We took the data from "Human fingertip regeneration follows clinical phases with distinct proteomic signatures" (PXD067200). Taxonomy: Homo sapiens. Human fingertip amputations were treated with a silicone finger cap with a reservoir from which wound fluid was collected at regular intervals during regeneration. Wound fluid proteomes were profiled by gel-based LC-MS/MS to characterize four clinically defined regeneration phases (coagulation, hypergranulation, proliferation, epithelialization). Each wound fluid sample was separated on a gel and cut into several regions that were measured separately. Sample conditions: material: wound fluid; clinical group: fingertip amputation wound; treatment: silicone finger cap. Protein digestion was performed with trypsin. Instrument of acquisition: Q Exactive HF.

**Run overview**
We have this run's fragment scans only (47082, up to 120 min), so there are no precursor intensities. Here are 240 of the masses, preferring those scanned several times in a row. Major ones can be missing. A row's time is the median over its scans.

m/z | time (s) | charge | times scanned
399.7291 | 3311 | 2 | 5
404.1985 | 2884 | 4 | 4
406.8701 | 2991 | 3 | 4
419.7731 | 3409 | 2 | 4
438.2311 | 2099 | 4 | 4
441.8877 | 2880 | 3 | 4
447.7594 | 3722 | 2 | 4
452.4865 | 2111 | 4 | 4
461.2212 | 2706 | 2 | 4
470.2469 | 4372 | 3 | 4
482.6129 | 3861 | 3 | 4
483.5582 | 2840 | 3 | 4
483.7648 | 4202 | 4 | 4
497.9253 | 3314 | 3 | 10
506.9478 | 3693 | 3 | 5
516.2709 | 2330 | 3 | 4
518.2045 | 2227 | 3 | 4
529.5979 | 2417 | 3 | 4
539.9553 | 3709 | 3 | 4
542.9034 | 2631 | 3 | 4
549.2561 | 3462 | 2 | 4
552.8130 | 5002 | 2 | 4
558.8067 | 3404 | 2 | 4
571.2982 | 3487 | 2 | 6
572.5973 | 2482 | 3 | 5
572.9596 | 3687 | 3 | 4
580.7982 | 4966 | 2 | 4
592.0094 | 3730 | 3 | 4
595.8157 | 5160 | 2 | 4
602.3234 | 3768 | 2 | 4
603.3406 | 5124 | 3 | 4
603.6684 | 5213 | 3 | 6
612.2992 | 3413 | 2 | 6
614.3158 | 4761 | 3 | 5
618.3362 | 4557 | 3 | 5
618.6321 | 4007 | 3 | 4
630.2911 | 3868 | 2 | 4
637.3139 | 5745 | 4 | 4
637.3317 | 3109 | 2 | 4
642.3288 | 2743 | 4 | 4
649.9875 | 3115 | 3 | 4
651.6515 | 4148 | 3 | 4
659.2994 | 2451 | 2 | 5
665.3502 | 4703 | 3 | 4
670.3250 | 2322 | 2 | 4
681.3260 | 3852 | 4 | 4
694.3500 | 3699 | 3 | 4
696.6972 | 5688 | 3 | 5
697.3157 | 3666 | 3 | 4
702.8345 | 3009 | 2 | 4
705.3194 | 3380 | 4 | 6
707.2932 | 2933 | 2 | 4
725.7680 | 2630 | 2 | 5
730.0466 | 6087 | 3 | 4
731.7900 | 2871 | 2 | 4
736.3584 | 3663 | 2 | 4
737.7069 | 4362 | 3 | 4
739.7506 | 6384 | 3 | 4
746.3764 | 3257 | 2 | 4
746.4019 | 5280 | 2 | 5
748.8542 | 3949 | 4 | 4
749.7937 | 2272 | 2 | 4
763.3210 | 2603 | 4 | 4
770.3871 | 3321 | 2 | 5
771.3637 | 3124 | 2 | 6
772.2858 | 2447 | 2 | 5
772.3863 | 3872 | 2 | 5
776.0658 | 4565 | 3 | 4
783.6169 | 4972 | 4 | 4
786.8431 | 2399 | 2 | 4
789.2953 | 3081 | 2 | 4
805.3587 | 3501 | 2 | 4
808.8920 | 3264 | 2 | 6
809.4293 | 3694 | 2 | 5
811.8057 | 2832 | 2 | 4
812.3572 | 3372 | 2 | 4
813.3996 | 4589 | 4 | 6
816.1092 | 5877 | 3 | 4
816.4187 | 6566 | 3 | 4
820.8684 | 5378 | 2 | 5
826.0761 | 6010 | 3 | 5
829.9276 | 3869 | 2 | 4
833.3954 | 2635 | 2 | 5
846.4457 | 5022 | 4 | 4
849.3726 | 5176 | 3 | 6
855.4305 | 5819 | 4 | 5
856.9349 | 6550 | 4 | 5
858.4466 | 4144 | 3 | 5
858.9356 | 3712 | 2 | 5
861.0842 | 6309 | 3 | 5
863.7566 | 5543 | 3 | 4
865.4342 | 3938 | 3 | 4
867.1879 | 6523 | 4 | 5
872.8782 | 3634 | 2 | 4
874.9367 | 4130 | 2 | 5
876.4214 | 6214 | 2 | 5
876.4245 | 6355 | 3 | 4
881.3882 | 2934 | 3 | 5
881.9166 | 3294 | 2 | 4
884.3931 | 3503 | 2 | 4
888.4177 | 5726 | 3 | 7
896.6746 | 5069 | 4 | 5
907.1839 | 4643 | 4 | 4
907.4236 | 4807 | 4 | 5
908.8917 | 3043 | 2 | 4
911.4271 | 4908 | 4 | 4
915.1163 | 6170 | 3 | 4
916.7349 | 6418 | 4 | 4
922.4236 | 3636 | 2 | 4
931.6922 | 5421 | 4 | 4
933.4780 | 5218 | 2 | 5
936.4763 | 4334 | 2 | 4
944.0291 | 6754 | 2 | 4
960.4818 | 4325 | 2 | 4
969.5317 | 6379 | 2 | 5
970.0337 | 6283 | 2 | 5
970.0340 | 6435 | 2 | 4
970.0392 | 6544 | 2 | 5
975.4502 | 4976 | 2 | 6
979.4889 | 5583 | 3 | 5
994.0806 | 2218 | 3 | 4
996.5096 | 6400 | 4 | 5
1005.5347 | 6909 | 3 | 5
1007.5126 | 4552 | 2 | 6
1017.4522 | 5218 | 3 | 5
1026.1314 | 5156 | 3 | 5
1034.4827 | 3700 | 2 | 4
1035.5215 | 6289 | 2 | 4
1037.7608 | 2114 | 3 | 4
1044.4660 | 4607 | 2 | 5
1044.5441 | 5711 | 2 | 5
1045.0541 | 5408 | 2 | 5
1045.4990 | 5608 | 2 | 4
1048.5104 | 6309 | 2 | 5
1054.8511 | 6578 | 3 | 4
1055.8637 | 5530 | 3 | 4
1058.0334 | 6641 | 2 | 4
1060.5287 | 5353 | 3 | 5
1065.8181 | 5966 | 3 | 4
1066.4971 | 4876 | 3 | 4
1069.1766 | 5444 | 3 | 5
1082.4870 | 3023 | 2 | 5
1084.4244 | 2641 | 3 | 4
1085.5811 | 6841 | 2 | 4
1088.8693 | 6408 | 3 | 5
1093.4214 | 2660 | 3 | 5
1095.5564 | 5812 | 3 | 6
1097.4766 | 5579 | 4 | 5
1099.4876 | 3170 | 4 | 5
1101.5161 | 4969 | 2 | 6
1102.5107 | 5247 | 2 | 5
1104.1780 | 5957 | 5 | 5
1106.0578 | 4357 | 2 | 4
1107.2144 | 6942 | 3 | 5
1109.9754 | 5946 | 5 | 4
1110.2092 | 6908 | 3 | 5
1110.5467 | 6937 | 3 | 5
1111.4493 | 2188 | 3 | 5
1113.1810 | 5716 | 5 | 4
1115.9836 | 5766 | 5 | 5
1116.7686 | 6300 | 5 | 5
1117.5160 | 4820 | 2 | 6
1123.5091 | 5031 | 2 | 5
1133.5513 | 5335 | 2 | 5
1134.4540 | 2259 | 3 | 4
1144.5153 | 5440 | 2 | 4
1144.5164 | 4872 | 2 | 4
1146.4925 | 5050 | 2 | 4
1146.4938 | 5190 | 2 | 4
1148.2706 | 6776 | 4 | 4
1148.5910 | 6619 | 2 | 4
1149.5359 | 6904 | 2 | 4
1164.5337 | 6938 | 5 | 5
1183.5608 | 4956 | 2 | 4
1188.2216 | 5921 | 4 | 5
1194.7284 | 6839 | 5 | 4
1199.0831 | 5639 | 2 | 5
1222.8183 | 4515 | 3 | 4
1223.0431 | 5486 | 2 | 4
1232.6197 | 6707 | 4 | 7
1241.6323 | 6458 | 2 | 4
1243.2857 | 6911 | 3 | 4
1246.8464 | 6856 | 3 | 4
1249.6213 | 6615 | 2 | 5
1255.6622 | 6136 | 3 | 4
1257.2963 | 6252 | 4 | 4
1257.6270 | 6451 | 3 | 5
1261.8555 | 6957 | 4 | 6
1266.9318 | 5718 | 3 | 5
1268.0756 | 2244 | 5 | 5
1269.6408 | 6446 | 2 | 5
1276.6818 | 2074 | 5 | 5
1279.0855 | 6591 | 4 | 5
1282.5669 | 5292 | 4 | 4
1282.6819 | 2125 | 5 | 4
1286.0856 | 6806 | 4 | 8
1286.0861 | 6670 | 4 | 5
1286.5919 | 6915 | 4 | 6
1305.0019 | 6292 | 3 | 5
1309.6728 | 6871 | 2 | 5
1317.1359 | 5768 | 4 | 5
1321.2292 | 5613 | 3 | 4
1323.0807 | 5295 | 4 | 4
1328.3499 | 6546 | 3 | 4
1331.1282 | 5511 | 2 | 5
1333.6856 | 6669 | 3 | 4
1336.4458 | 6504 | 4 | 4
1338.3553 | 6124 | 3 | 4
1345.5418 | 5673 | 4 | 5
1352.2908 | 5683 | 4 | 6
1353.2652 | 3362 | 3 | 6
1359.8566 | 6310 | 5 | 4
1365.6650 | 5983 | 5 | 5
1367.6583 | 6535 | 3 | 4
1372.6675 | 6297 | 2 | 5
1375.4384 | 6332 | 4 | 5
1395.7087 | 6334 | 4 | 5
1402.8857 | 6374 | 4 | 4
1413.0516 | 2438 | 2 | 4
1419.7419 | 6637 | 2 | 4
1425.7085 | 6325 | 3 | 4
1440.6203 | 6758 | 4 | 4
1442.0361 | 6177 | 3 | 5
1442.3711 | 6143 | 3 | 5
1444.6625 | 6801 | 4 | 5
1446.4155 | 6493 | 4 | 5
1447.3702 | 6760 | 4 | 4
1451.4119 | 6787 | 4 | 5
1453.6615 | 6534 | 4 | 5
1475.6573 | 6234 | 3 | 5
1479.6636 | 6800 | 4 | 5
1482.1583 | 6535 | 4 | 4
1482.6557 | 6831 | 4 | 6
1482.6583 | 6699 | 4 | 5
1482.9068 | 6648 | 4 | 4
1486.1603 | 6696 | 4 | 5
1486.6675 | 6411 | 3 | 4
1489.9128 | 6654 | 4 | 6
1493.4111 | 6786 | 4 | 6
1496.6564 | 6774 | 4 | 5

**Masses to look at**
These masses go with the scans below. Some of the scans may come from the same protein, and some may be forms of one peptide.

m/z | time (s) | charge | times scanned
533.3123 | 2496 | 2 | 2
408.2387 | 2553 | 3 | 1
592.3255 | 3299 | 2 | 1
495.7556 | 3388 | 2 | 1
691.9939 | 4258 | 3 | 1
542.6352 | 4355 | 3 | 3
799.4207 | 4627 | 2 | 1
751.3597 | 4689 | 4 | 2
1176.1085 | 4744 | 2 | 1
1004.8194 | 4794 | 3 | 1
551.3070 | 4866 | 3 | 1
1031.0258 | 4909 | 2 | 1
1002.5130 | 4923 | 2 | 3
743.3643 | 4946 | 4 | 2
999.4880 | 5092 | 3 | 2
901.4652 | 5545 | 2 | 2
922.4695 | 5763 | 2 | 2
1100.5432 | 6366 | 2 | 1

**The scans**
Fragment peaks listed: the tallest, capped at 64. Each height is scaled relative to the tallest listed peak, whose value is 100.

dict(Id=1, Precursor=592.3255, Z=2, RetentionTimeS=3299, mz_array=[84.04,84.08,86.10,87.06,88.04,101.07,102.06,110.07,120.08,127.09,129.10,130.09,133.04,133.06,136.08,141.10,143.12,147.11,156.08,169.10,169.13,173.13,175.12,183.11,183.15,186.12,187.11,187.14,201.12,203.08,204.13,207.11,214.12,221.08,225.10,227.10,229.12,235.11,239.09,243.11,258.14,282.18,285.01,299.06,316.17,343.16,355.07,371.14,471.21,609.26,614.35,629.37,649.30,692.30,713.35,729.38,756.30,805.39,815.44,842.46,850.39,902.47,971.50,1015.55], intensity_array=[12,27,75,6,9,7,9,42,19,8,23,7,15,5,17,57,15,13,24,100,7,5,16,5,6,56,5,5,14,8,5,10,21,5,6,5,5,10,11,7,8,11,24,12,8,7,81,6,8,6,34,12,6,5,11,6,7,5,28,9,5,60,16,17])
Assignment: (+26)-AAISGENAGLVR (35%); alternatively something else (65%)
Source protein: Inter-alpha-trypsin inhibitor heavy chain H1 (ITIH1, P19827), if the peptide is right
Identified fragments:
175.12: y1
629.37: y6
815.44: y8
902.47: y9
1015.55: y10
169.10: b2
282.18: b3
141.10: a2
243.11: int. NAG
258.14: int. ISG
84.04: E-18 immonium
86.10: L/I immonium
87.06: N immonium
102.06: E immonium

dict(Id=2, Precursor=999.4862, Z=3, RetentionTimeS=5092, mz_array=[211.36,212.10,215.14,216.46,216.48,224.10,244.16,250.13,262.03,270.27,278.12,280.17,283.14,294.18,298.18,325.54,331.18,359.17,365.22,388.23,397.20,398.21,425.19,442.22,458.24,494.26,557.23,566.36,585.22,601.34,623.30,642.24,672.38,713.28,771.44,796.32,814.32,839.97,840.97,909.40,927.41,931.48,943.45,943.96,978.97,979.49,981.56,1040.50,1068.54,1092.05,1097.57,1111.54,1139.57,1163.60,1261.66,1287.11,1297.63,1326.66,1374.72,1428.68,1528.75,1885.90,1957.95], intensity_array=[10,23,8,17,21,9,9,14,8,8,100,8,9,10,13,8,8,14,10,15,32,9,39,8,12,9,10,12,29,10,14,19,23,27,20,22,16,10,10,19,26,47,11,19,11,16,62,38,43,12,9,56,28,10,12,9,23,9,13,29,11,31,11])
Assignment: (+26)-GGHFC(cam)GATLIAPNFVMSAAHC(cam)VANVNVR (90%)
Source protein: Neutrophil elastase (ELANE, P08246)
Identified fragments:
388.23: y3
601.34: y5
672.38: y6
771.44: y7
931.48: y8
1068.54: y9
1139.57: y10
1297.63: y12
1428.68: y13
1885.90: y17
943.45: y17^2+
978.97: y18^2+
1092.05: y20^2+
278.12: b3
425.19: b4
585.22: b5
642.24: b6
713.28: b7
814.32: b8
927.41: b9
1040.50: b10
1111.54: b11
796.32: b8-18
909.40: b9-18
250.13: a3
397.20: a4
557.23: a5
212.10: int. PN
215.14: int. TL
283.14: int. APN
359.17: int. PNF
458.24: int. PNFV
943.96: y17^2+ 13C

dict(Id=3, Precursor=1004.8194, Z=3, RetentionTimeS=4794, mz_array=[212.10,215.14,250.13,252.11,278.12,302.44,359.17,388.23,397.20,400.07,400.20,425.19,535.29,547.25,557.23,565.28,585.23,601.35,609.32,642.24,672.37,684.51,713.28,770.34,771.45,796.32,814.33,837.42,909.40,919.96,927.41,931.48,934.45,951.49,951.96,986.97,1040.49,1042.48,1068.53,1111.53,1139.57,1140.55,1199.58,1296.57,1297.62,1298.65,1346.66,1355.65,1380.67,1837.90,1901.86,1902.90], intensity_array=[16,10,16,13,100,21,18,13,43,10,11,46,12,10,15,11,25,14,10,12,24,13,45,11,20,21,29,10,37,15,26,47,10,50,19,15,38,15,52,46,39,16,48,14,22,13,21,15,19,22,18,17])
Against scan 2, the neutral mass is about 16.00 Da heavier. Shared peaks include that scan's y3, y5, y6, y7, y8, y9, y10 and y12. Shifted by that mass, divided by the ion's charge: that scan's y18^2+ to 986.97.
Assignment: (+26)-GGHFC(cam)GATLIAPNFVM(ox)SAAHC(cam)VANVNVR (90%)
Source protein: Neutrophil elastase (ELANE, P08246)
Identified fragments:
388.23: y3
601.35: y5
672.37: y6
771.45: y7
931.48: y8
1068.53: y9
1139.57: y10
1297.62: y12
986.97: y18^2+
278.12: b3
425.19: b4
585.23: b5
642.24: b6
713.28: b7
814.33: b8
927.41: b9
1040.49: b10
1111.53: b11
1380.67: y13-64
1837.90: y17-64
796.32: b8-18
909.40: b9-18
250.13: a3
397.20: a4
212.10: int. PN
215.14: int. TL
359.17: int. PNF

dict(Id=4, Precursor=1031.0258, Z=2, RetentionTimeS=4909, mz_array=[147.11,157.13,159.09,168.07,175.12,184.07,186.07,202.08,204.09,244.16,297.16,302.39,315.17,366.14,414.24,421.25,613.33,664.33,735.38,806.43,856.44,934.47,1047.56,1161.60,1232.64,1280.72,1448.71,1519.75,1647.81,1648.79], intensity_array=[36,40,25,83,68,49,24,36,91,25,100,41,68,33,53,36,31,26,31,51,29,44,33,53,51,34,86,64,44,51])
Assignment: (cam)-GSLVQASEANLQAAQDFVR (75%); alternatively something else (25%)
Source protein: Inter-alpha-trypsin inhibitor heavy chain H1 (ITIH1, P19827), if the peptide is right
Identified fragments:
175.12: y1
421.25: y3
735.38: y6
806.43: y7
934.47: y8
1047.56: y9
1161.60: y10
1232.64: y11
1448.71: y13
1519.75: y14
1647.81: y15
202.08: b2
315.17: b3
414.24: b4
613.33: b6
184.07: b2-18
297.16: b3-18

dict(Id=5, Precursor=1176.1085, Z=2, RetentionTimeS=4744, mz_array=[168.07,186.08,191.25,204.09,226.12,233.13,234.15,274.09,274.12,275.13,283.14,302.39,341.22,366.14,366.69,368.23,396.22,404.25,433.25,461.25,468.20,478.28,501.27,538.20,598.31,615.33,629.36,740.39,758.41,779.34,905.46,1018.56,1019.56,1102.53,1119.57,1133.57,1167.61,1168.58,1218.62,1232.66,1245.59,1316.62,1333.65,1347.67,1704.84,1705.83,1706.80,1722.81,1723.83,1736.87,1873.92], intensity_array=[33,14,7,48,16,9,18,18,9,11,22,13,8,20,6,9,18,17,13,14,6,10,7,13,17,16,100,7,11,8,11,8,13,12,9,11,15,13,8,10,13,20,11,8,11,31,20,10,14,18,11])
Assignment: QLVHHFEIDVDIFEPQGISK (99%)
Source protein: Inter-alpha-trypsin inhibitor heavy chain H1 (ITIH1, P19827)
Identified fragments:
234.15: y2
404.25: y4
629.36: y6
758.41: y7
905.46: y8
1018.56: y9
1133.57: y10
1232.66: y11
1347.67: y12
1736.87: y15
1873.92: y16
341.22: b3
478.28: b4
615.33: b5
1119.57: b9
1218.62: b10
1333.65: b11
740.39: y7-18
461.25: b4-17
598.31: b5-17
1102.53: b9-17
1316.62: b11-17
1704.84: b14-18
1705.83: b14-17
1167.61: precursor-17^2+
226.12: int. PQ
275.13: int. HH
283.14: int. PQG
396.22: int. PQGI

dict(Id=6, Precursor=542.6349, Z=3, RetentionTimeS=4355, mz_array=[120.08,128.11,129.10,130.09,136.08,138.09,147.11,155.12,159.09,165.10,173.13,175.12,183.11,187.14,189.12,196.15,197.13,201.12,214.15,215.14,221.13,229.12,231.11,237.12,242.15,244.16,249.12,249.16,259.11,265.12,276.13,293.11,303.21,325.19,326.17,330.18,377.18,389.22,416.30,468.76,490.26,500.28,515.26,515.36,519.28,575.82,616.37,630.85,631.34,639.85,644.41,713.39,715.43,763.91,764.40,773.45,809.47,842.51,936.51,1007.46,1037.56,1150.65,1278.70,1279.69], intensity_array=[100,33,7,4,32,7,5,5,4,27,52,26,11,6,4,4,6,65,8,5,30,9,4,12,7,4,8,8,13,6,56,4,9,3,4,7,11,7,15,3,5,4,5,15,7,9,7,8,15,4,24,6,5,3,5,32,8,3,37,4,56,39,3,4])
Assignment: VTFQLTYEEVLKR (99%)
Source protein: Inter-alpha-trypsin inhibitor heavy chain H1 (ITIH1, P19827)
Identified fragments:
175.12: y1
303.21: y2
416.30: y3
515.36: y4
644.41: y5
773.45: y6
936.51: y7
468.76: y7^2+
1037.56: y8
519.28: y8^2+
1150.65: y9
575.82: y9^2+
1278.70: y10
639.85: y10^2+
713.39: y11^2+
763.91: y12^2+
201.12: b2
630.85: y10-18^2+
631.34: y10-17^2+
183.11: b2-18
330.18: b3-18
173.13: a2
187.14: int. LT-28
197.13: int. LT-18
214.15: int. QL-28
215.14: int. LT
221.13: int. TF-28
229.12: int. EV
231.11: int. TF-18
237.12: int. TY-28
242.15: int. QL
249.12: int. TF
265.12: int. TY
276.13: int. FQ
293.11: int. YE
377.18: int. TFQ
389.22: int. FQL
490.26: int. TFQL
120.08: F immonium
136.08: Y immonium

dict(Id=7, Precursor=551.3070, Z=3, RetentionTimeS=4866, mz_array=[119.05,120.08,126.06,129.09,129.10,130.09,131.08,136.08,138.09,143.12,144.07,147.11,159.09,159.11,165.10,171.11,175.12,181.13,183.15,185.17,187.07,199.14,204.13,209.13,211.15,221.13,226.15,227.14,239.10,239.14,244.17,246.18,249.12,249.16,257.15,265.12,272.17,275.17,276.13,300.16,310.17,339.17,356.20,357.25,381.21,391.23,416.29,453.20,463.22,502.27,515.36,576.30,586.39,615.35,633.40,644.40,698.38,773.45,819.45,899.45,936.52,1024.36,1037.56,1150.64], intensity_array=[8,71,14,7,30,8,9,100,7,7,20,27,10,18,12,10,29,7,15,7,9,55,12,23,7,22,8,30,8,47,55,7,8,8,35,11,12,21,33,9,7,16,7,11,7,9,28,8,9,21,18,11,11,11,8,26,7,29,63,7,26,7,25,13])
Against scan 6, this peptide measures about 26.02 Da heavier. The peaks in common include that scan's y1, y4, y5, y6, y7, y8 and y9. Shifted by that mass: that scan's b2 to 227.14.
Assignment: (+26)-VTFQLTYEEVLKR (85%); alternatively something else (15%)
Source protein: Inter-alpha-trypsin inhibitor heavy chain H1 (ITIH1, P19827)
Identified fragments:
175.12: y1
515.36: y4
644.40: y5
773.45: y6
936.52: y7
1037.56: y8
1150.64: y9
227.14: b2
502.27: b4
615.35: b5
209.13: b2-18
356.20: b3-18
698.38: b6-18
199.14: a2
221.13: int. TF-28
249.12: int. TF
265.12: int. TY
276.13: int. FQ
120.08: F immonium
136.08: Y immonium

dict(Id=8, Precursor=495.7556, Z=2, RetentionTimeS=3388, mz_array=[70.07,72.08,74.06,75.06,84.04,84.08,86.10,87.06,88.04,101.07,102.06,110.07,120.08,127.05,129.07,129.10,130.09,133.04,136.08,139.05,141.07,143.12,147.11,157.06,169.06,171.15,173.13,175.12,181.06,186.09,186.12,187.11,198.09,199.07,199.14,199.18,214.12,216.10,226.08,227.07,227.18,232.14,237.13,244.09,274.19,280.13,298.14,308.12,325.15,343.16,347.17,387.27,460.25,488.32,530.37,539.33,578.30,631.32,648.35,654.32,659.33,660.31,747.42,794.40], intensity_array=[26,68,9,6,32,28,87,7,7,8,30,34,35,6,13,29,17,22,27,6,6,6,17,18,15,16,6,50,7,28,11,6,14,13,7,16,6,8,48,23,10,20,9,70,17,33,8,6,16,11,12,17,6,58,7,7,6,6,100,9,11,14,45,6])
Assignment: (ac)-SNVC(cam)TLVR (85%); alternatively something else (15%)
Source protein: Neutrophil elastase (ELANE, P08246)
Identified fragments:
175.12: y1
274.19: y2
387.27: y3
488.32: y4
648.35: y5
747.42: y6
244.09: b2
343.16: b3
631.32: y5-17
226.08: b2-18
227.07: b2-17
325.15: b3-18
102.06: a1
216.10: a2
186.12: int. NV-28
214.12: int. NV
72.08: V immonium
74.06: T immonium
86.10: L/I immonium
87.06: N immonium
133.04: C(cam) immonium

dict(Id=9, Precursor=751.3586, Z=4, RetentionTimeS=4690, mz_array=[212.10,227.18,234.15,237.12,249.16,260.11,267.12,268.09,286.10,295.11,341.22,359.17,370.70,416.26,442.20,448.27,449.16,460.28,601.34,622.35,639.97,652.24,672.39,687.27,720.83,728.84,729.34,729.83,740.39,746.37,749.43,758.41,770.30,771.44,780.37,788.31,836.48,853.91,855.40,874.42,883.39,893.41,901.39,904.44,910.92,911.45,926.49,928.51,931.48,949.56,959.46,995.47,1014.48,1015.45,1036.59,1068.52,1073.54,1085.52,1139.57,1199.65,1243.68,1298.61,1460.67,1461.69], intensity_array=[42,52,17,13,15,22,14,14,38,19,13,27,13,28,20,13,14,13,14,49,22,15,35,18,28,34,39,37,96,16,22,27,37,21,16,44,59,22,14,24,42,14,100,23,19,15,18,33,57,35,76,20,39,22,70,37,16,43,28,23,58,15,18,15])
Compared with scan 2, this peptide measures about 5.97 Da heavier. The peaks in common include scan 2's y5, y6, y7, y8, y9 and y10.
Assignment: GGHFC(cam)GATLIAPNFVM(diox)SAAHC(cam)VANVNVR (85%); alternatively something else (15%)
Source protein: Neutrophil elastase (ELANE, P08246)
Identified fragments:
601.34: y5
672.39: y6
771.44: y7
931.48: y8
1068.52: y9
1139.57: y10
1460.67: y13
780.37: y14^2+
853.91: y15^2+
910.92: y16^2+
959.46: y17^2+
639.97: y17^3+
687.27: b7
788.31: b8
901.39: b9
1014.48: b10
1085.52: b11
770.30: b8-18
883.39: b9-18
442.20: b9-18^2+
359.17: int. PNF

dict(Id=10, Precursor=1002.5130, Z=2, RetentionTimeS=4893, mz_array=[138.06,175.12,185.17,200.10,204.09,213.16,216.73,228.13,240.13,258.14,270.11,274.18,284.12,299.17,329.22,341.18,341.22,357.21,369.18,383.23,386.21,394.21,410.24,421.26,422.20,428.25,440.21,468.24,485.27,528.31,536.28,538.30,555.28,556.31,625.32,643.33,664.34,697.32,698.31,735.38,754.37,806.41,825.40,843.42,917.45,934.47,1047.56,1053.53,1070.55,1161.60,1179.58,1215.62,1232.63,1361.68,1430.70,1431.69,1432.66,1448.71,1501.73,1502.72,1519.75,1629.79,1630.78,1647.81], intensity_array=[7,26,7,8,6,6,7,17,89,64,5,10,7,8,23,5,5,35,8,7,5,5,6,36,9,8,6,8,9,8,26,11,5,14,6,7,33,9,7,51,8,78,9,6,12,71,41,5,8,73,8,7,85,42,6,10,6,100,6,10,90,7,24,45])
Assignment: GSLVQASEANLQAAQDFVR (99%)
Source protein: Inter-alpha-trypsin inhibitor heavy chain H1 (ITIH1, P19827)
Identified fragments:
175.12: y1
274.18: y2
421.26: y3
536.28: y4
664.34: y5
735.38: y6
806.41: y7
934.47: y8
1047.56: y9
1161.60: y10
1232.63: y11
1361.68: y12
1448.71: y13
1519.75: y14
1647.81: y15
258.14: b3
357.21: b4
485.27: b5
556.31: b6
643.33: b7
843.42: b9
1070.55: b11
917.45: y8-17
1215.62: y11-17
1430.70: y13-18
1431.69: y13-17
1501.73: y14-18
1502.72: y14-17
1629.79: y15-18
1630.78: y15-17
240.13: b3-18
468.24: b5-17
538.30: b6-18
625.32: b7-18
754.37: b8-18
825.40: b9-18
1053.53: b11-17
329.22: a4
528.31: a6
185.17: int. LV-28
200.10: int. QA
213.16: int. LV
228.13: int. VQ
299.17: int. VQA
341.22: int. LVQ
386.21: int. VQAS
428.25: int. SLVQ

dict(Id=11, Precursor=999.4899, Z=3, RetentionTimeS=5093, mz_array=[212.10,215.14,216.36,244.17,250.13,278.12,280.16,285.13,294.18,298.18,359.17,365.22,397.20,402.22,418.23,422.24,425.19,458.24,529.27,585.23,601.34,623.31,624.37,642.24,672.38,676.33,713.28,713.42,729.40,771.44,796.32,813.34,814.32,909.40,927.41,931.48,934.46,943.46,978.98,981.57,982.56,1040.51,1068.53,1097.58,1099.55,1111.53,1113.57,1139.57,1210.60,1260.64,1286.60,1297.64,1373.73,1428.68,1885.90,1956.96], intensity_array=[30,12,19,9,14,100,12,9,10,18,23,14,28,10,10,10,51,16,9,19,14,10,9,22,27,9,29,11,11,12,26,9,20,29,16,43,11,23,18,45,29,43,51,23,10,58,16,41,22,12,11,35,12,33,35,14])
Same precursor as scan 2 and at about the same time. The peaks in common include that scan's y8, y9, y10, y12, y13, y17, y17^2+ and y18^2+.
Assignment: (+26)-GGHFC(cam)GATLIAPNFVMSAAHC(cam)VANVNVR (90%)
Source protein: Neutrophil elastase (ELANE, P08246)
Identified fragments:
601.34: y5
672.38: y6
771.44: y7
931.48: y8
1068.53: y9
1139.57: y10
1210.60: y11
1297.64: y12
1428.68: y13
1885.90: y17
943.46: y17^2+
1956.96: y18
978.98: y18^2+
278.12: b3
425.19: b4
585.23: b5
642.24: b6
713.28: b7
814.32: b8
927.41: b9
1040.51: b10
1111.53: b11
934.46: y17-18^2+
796.32: b8-18
909.40: b9-18
250.13: a3
397.20: a4
212.10: int. PN
215.14: int. TL
359.17: int. PNF

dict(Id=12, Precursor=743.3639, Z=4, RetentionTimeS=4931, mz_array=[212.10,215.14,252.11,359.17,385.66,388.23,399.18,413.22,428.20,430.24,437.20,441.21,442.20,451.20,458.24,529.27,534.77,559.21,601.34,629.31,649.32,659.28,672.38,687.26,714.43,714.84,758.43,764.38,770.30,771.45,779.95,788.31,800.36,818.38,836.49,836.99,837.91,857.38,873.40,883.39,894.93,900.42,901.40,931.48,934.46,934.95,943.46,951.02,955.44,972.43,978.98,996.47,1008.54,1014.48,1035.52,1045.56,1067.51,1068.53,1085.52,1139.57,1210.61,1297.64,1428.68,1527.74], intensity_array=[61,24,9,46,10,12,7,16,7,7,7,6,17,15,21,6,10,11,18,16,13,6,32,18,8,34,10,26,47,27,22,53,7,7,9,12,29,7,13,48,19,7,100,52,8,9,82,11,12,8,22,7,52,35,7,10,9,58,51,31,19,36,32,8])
Relative to scan 2, this peptide measures about 26.01 Da lighter. Recurring here: that scan's y7, y8, y9, y10, y12, y13, y17^2+ and y18^2+. Moved by the same mass: that scan's b3 to 252.11, b4 to 399.18, b5 to 559.21, b7 to 687.26, b8 to 788.31.
Assignment: GGHFC(cam)GATLIAPNFVMSAAHC(cam)VANVNVR (99%)
Source protein: Neutrophil elastase (ELANE, P08246)
Identified fragments:
388.23: y3
601.34: y5
672.38: y6
771.45: y7
931.48: y8
1068.53: y9
534.77: y9^2+
1139.57: y10
1210.61: y11
1297.64: y12
649.32: y12^2+
1428.68: y13
714.84: y13^2+
1527.74: y14
764.38: y14^2+
837.91: y15^2+
894.93: y16^2+
943.46: y17^2+
629.31: y17^3+
978.98: y18^2+
1035.52: y19^2+
252.11: b3
399.18: b4
559.21: b5
687.26: b7
788.31: b8
901.40: b9
451.20: b9^2+
1014.48: b10
1085.52: b11
934.46: y17-18^2+
934.95: y17-17^2+
770.30: b8-18
385.66: b8-18^2+
883.39: b9-18
442.20: b9-18^2+
996.47: b10-18
1067.51: b11-18
873.40: a9
212.10: int. PN
215.14: int. TL
359.17: int. PNF
458.24: int. PNFV

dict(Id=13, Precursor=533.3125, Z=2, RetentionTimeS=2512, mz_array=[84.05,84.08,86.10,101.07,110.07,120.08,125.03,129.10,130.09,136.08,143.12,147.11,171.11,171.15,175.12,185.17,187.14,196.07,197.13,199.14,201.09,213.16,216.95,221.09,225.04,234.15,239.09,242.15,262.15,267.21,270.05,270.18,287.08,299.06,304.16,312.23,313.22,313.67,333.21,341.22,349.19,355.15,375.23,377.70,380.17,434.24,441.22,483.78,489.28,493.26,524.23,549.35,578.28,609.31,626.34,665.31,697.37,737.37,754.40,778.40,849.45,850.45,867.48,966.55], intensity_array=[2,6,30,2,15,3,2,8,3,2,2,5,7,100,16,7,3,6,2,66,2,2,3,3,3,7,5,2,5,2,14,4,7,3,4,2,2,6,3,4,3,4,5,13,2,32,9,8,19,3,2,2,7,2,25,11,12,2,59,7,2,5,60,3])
Assignment: VVLGAHNLSR (99%)
Source protein: Neutrophil elastase (ELANE, P08246)
Identified fragments:
175.12: y1
262.15: y2
375.23: y3
489.28: y4
626.34: y5
313.67: y5^2+
697.37: y6
349.19: y6^2+
754.40: y7
377.70: y7^2+
867.48: y8
434.24: y8^2+
966.55: y9
483.78: y9^2+
199.14: b2
312.23: b3
609.31: y5-17
737.37: y7-17
850.45: y8-17
171.15: a2
143.12: int. LG-28
171.11: int. LG
185.17: int. VL-28
213.16: int. VL
242.15: int. LGA
270.18: int. VLG
341.22: int. VLGA
380.17: int. GAHN
86.10: L/I immonium
110.07: H immonium

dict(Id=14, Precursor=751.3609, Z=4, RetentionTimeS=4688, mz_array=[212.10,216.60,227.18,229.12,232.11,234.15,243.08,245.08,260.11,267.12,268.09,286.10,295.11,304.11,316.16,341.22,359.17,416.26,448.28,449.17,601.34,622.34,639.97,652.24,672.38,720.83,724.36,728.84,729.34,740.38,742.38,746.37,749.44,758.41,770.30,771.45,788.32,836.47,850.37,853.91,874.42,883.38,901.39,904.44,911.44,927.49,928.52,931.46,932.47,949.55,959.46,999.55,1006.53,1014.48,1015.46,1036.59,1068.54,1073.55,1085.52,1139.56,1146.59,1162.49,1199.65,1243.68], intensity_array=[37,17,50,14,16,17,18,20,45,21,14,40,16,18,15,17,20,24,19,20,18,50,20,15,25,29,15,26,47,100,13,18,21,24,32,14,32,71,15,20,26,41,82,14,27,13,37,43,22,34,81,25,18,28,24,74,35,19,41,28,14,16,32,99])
Assignment: GGHFC(cam)GATLIAPNFVM(diox)SAAHC(cam)VANVNVR (40%); alternatively something else (60%)
Source protein: Neutrophil elastase (ELANE, P08246), if the peptide is right
Identified fragments:
601.34: y5
672.38: y6
771.45: y7
1068.54: y9
1139.56: y10
853.91: y15^2+
959.46: y17^2+
639.97: y17^3+
788.32: b8
901.39: b9
1014.48: b10
1085.52: b11
770.30: b8-18
883.38: b9-18
359.17: int. PNF

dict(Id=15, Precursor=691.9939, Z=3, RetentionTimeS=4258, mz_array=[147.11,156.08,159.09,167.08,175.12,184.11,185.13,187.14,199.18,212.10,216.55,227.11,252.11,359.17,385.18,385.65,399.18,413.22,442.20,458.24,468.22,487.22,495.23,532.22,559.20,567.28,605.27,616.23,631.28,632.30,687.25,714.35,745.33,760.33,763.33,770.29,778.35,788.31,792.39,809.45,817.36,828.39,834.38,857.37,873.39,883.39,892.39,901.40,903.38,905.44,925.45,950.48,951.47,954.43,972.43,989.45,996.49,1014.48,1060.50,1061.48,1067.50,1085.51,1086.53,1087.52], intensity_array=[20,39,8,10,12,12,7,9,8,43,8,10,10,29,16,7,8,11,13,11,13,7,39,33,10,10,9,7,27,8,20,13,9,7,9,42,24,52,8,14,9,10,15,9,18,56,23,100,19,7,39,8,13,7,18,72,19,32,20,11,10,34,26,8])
Compared with scan 12, the neutral mass is about 896.47 Da lighter. The peaks in common include that scan's b3, b4, b5, b7, b8, b9, b10 and b11. Shifted by that mass, divided by the ion's charge: that scan's y13 to 532.22 (y5 here), y14 to 631.28 (y6 here), y17^2+ to 495.23 (y9^2+ here).
Assignment: GGHFC(cam)GATLIAPNFVM(ox)SAAH (99%)
Source protein: Neutrophil elastase (ELANE, P08246)
Identified fragments:
156.08: y1
227.11: y2
385.18: y4
532.22: y5
631.28: y6
778.35: y7
892.39: y8
989.45: y9
495.23: y9^2+
1060.50: y10
252.11: b3
399.18: b4
559.20: b5
616.23: b6
687.25: b7
788.31: b8
901.40: b9
1014.48: b10
1085.51: b11
468.22: y5-64
567.28: y6-64
828.39: y8-64
925.45: y9-64
972.43: y9-17
770.29: b8-18
385.65: b8-18^2+
883.39: b9-18
442.20: b9-18^2+
996.49: b10-18
1067.50: b11-18
184.11: int. PN-28
185.13: int. IA
212.10: int. PN
359.17: int. PNF
458.24: int. PNFV

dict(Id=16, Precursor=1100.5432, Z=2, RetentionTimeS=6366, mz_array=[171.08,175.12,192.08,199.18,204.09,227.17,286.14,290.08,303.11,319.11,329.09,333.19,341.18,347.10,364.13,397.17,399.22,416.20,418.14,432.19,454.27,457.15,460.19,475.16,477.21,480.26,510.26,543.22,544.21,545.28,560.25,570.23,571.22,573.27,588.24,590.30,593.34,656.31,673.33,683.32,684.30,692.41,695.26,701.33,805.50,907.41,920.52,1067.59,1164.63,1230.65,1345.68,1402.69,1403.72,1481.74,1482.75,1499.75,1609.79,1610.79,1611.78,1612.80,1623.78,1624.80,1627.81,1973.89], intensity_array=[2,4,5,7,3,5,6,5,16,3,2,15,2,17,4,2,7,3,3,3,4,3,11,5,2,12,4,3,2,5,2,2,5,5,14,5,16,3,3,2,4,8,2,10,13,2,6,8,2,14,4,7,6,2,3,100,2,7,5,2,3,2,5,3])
Assignment: no peptide assigned

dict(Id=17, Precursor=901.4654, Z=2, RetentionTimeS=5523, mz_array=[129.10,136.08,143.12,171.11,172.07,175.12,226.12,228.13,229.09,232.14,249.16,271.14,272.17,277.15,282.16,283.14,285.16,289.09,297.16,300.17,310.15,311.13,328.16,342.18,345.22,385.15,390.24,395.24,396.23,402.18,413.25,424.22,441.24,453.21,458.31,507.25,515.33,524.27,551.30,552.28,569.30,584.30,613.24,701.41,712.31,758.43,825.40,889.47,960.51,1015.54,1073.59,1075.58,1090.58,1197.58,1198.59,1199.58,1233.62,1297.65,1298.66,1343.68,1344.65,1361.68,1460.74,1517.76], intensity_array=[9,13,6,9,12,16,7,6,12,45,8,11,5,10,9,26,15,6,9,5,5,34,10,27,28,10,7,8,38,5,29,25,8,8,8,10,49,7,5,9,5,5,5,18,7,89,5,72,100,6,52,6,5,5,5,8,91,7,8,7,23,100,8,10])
Assignment: LGNGVQC(cam)LAMGWGLLGR (99%)
Source protein: Neutrophil elastase (ELANE, P08246)
Identified fragments:
175.12: y1
232.14: y2
345.22: y3
458.31: y4
515.33: y5
701.41: y6
758.43: y7
889.47: y8
960.51: y9
1073.59: y10
1233.62: y11
1361.68: y12
1460.74: y13
1517.76: y14
171.11: b2
285.16: b3
342.18: b4
441.24: b5
569.30: b6
1344.65: y12-17
424.22: b5-17
551.30: b6-18
552.28: b6-17
712.31: b7-17
825.40: b8-17
143.12: a2
413.25: a5
172.07: int. GN
228.13: int. VQ
229.09: int. GNG
271.14: int. NGV
289.09: int. QC(cam)
328.16: int. GNGV
402.18: int. QC(cam)L

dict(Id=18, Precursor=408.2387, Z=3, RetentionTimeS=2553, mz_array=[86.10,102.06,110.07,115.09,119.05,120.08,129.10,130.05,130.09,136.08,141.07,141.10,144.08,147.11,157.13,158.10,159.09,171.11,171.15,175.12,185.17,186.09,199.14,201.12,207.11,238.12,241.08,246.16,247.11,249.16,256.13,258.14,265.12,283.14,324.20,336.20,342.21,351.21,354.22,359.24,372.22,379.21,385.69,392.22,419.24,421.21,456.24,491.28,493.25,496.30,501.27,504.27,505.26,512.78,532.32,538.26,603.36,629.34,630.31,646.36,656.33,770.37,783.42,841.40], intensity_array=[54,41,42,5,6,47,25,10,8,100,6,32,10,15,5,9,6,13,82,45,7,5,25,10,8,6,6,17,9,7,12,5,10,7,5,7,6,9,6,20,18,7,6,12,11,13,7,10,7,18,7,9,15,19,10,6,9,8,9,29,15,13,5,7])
Relative to scan 13, the neutral mass is about 157.08 Da heavier. Recurring here: scan 13's b2 and y1. Shifted by that mass, divided by the ion's charge: that scan's y2 to 419.24 (y3 here), y3 to 532.32 (y4 here), y4 to 646.36 (y5 here), y5 to 783.42 (y6 here), y5^2+ to 392.22 (y6^2+ here).
Assignment: VVLGAHNLSR(cit)R (90%)
Source protein: Neutrophil elastase (ELANE, P08246)
Identified fragments:
175.12: y1
419.24: y3
532.32: y4
646.36: y5
783.42: y6
392.22: y6^2+
456.24: y8^2+
512.78: y9^2+
199.14: b2
158.10: y1-17
629.34: y5-17
504.27: y9-17^2+
171.15: a2
379.21: int. LGAH
86.10: L/I immonium
110.07: H immonium

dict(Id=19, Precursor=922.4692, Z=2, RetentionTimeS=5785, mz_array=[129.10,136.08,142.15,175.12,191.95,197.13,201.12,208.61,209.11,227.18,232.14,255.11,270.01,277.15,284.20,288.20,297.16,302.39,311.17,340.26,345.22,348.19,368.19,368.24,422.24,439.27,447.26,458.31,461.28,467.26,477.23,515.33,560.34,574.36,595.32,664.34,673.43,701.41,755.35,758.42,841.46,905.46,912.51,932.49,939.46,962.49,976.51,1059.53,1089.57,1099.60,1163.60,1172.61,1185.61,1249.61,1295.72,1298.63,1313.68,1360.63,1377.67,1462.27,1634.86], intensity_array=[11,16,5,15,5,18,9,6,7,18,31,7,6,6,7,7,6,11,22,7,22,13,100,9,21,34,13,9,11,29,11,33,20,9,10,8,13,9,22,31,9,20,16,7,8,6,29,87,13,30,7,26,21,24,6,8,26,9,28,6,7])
Relative to scan 17, the neutral mass is about 42.01 Da heavier. Recurring here: that scan's y1, y2, y3, y4, y5, y6 and y7.
Assignment: (+26)-LGNGVQC(cam)LAM(ox)GWGLLGR (90%)
Source protein: Neutrophil elastase (ELANE, P08246)
Identified fragments:
175.12: y1
232.14: y2
345.22: y3
458.31: y4
515.33: y5
701.41: y6
758.42: y7
905.46: y8
976.51: y9
1089.57: y10
1249.61: y11
1377.67: y12
197.13: b2
311.17: b3
368.19: b4
467.26: b5
595.32: b6
755.35: b7
939.46: b9
912.51: y9-64
1313.68: y12-64
1360.63: y12-17
439.27: a5
227.18: int. LL
284.20: int. GLL

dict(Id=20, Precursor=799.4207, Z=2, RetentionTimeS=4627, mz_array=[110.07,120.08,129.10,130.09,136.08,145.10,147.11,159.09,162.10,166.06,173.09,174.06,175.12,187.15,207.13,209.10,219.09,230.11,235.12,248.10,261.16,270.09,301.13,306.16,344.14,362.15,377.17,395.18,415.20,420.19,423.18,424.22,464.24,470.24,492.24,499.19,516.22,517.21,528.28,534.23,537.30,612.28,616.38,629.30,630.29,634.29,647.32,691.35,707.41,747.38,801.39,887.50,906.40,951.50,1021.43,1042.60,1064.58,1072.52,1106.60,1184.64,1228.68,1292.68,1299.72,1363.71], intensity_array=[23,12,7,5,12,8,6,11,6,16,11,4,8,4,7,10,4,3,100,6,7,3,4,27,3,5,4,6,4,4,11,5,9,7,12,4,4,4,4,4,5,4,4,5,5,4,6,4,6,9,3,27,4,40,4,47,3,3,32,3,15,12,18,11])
Assignment: PHAWPFM(ox)VSLQLR (60%); alternatively something else (40%)
Source protein: Neutrophil elastase (ELANE, P08246), if the peptide is right
Identified fragments:
175.12: y1
616.38: y5
1106.60: y9
1292.68: y10
1363.71: y11
235.12: b2
306.16: b3
492.24: b4
1042.60: y9-64
1228.68: y10-64
1299.72: y11-64
207.13: a2
464.24: a4
395.18: int. HAW
691.35: int. PFM(ox)VSL
110.07: H immonium
120.08: F immonium
159.09: W immonium

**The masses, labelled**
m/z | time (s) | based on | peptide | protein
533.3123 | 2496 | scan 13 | VVLGAHNLSR | ELANE
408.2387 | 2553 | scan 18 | VVLGAHNLSR(cit)R | ELANE
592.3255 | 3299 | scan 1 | (+26)-AAISGENAGLVR (only a guess) | ITIH1, if the peptide is right
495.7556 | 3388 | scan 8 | (ac)-SNVC(cam)TLVR | ELANE
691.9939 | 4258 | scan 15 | GGHFC(cam)GATLIAPNFVM(ox)SAAH | ELANE
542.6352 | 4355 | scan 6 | VTFQLTYEEVLKR | ITIH1
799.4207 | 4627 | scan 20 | PHAWPFM(ox)VSLQLR (uncertain) | ELANE, if the peptide is right
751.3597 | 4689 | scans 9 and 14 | GGHFC(cam)GATLIAPNFVM(diox)SAAHC(cam)VANVNVR | ELANE
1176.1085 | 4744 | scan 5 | QLVHHFEIDVDIFEPQGISK | ITIH1
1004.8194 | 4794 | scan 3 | (+26)-GGHFC(cam)GATLIAPNFVM(ox)SAAHC(cam)VANVNVR | ELANE
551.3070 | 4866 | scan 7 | (+26)-VTFQLTYEEVLKR | ITIH1
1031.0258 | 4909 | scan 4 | (cam)-GSLVQASEANLQAAQDFVR (uncertain) | ITIH1, if the peptide is right
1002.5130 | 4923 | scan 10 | GSLVQASEANLQAAQDFVR | ITIH1
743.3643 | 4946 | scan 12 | GGHFC(cam)GATLIAPNFVMSAAHC(cam)VANVNVR | ELANE
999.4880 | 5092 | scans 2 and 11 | (+26)-GGHFC(cam)GATLIAPNFVMSAAHC(cam)VANVNVR | ELANE
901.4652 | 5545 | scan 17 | LGNGVQC(cam)LAMGWGLLGR | ELANE
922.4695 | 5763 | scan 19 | (+26)-LGNGVQC(cam)LAM(ox)GWGLLGR | ELANE
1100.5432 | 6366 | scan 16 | unknown | -

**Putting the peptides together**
- Scans 2, 3, 8, 9, 11, 12, 13, 15, 17, 18 and 19: 6 peptides of Neutrophil elastase (ELANE, P08246). These scans cover residues 51-78, 82-92, 145-161 and 184-191 of its 267 residues. Scans 14 and 20 may belong here too.
- Scans 5, 6, 7 and 10: 3 peptides of Inter-alpha-trypsin inhibitor heavy chain H1 (ITIH1, P19827). These scans cover residues 158-170, 185-204 and 342-360 of its 911 residues. Scans 1 and 4 may belong here too.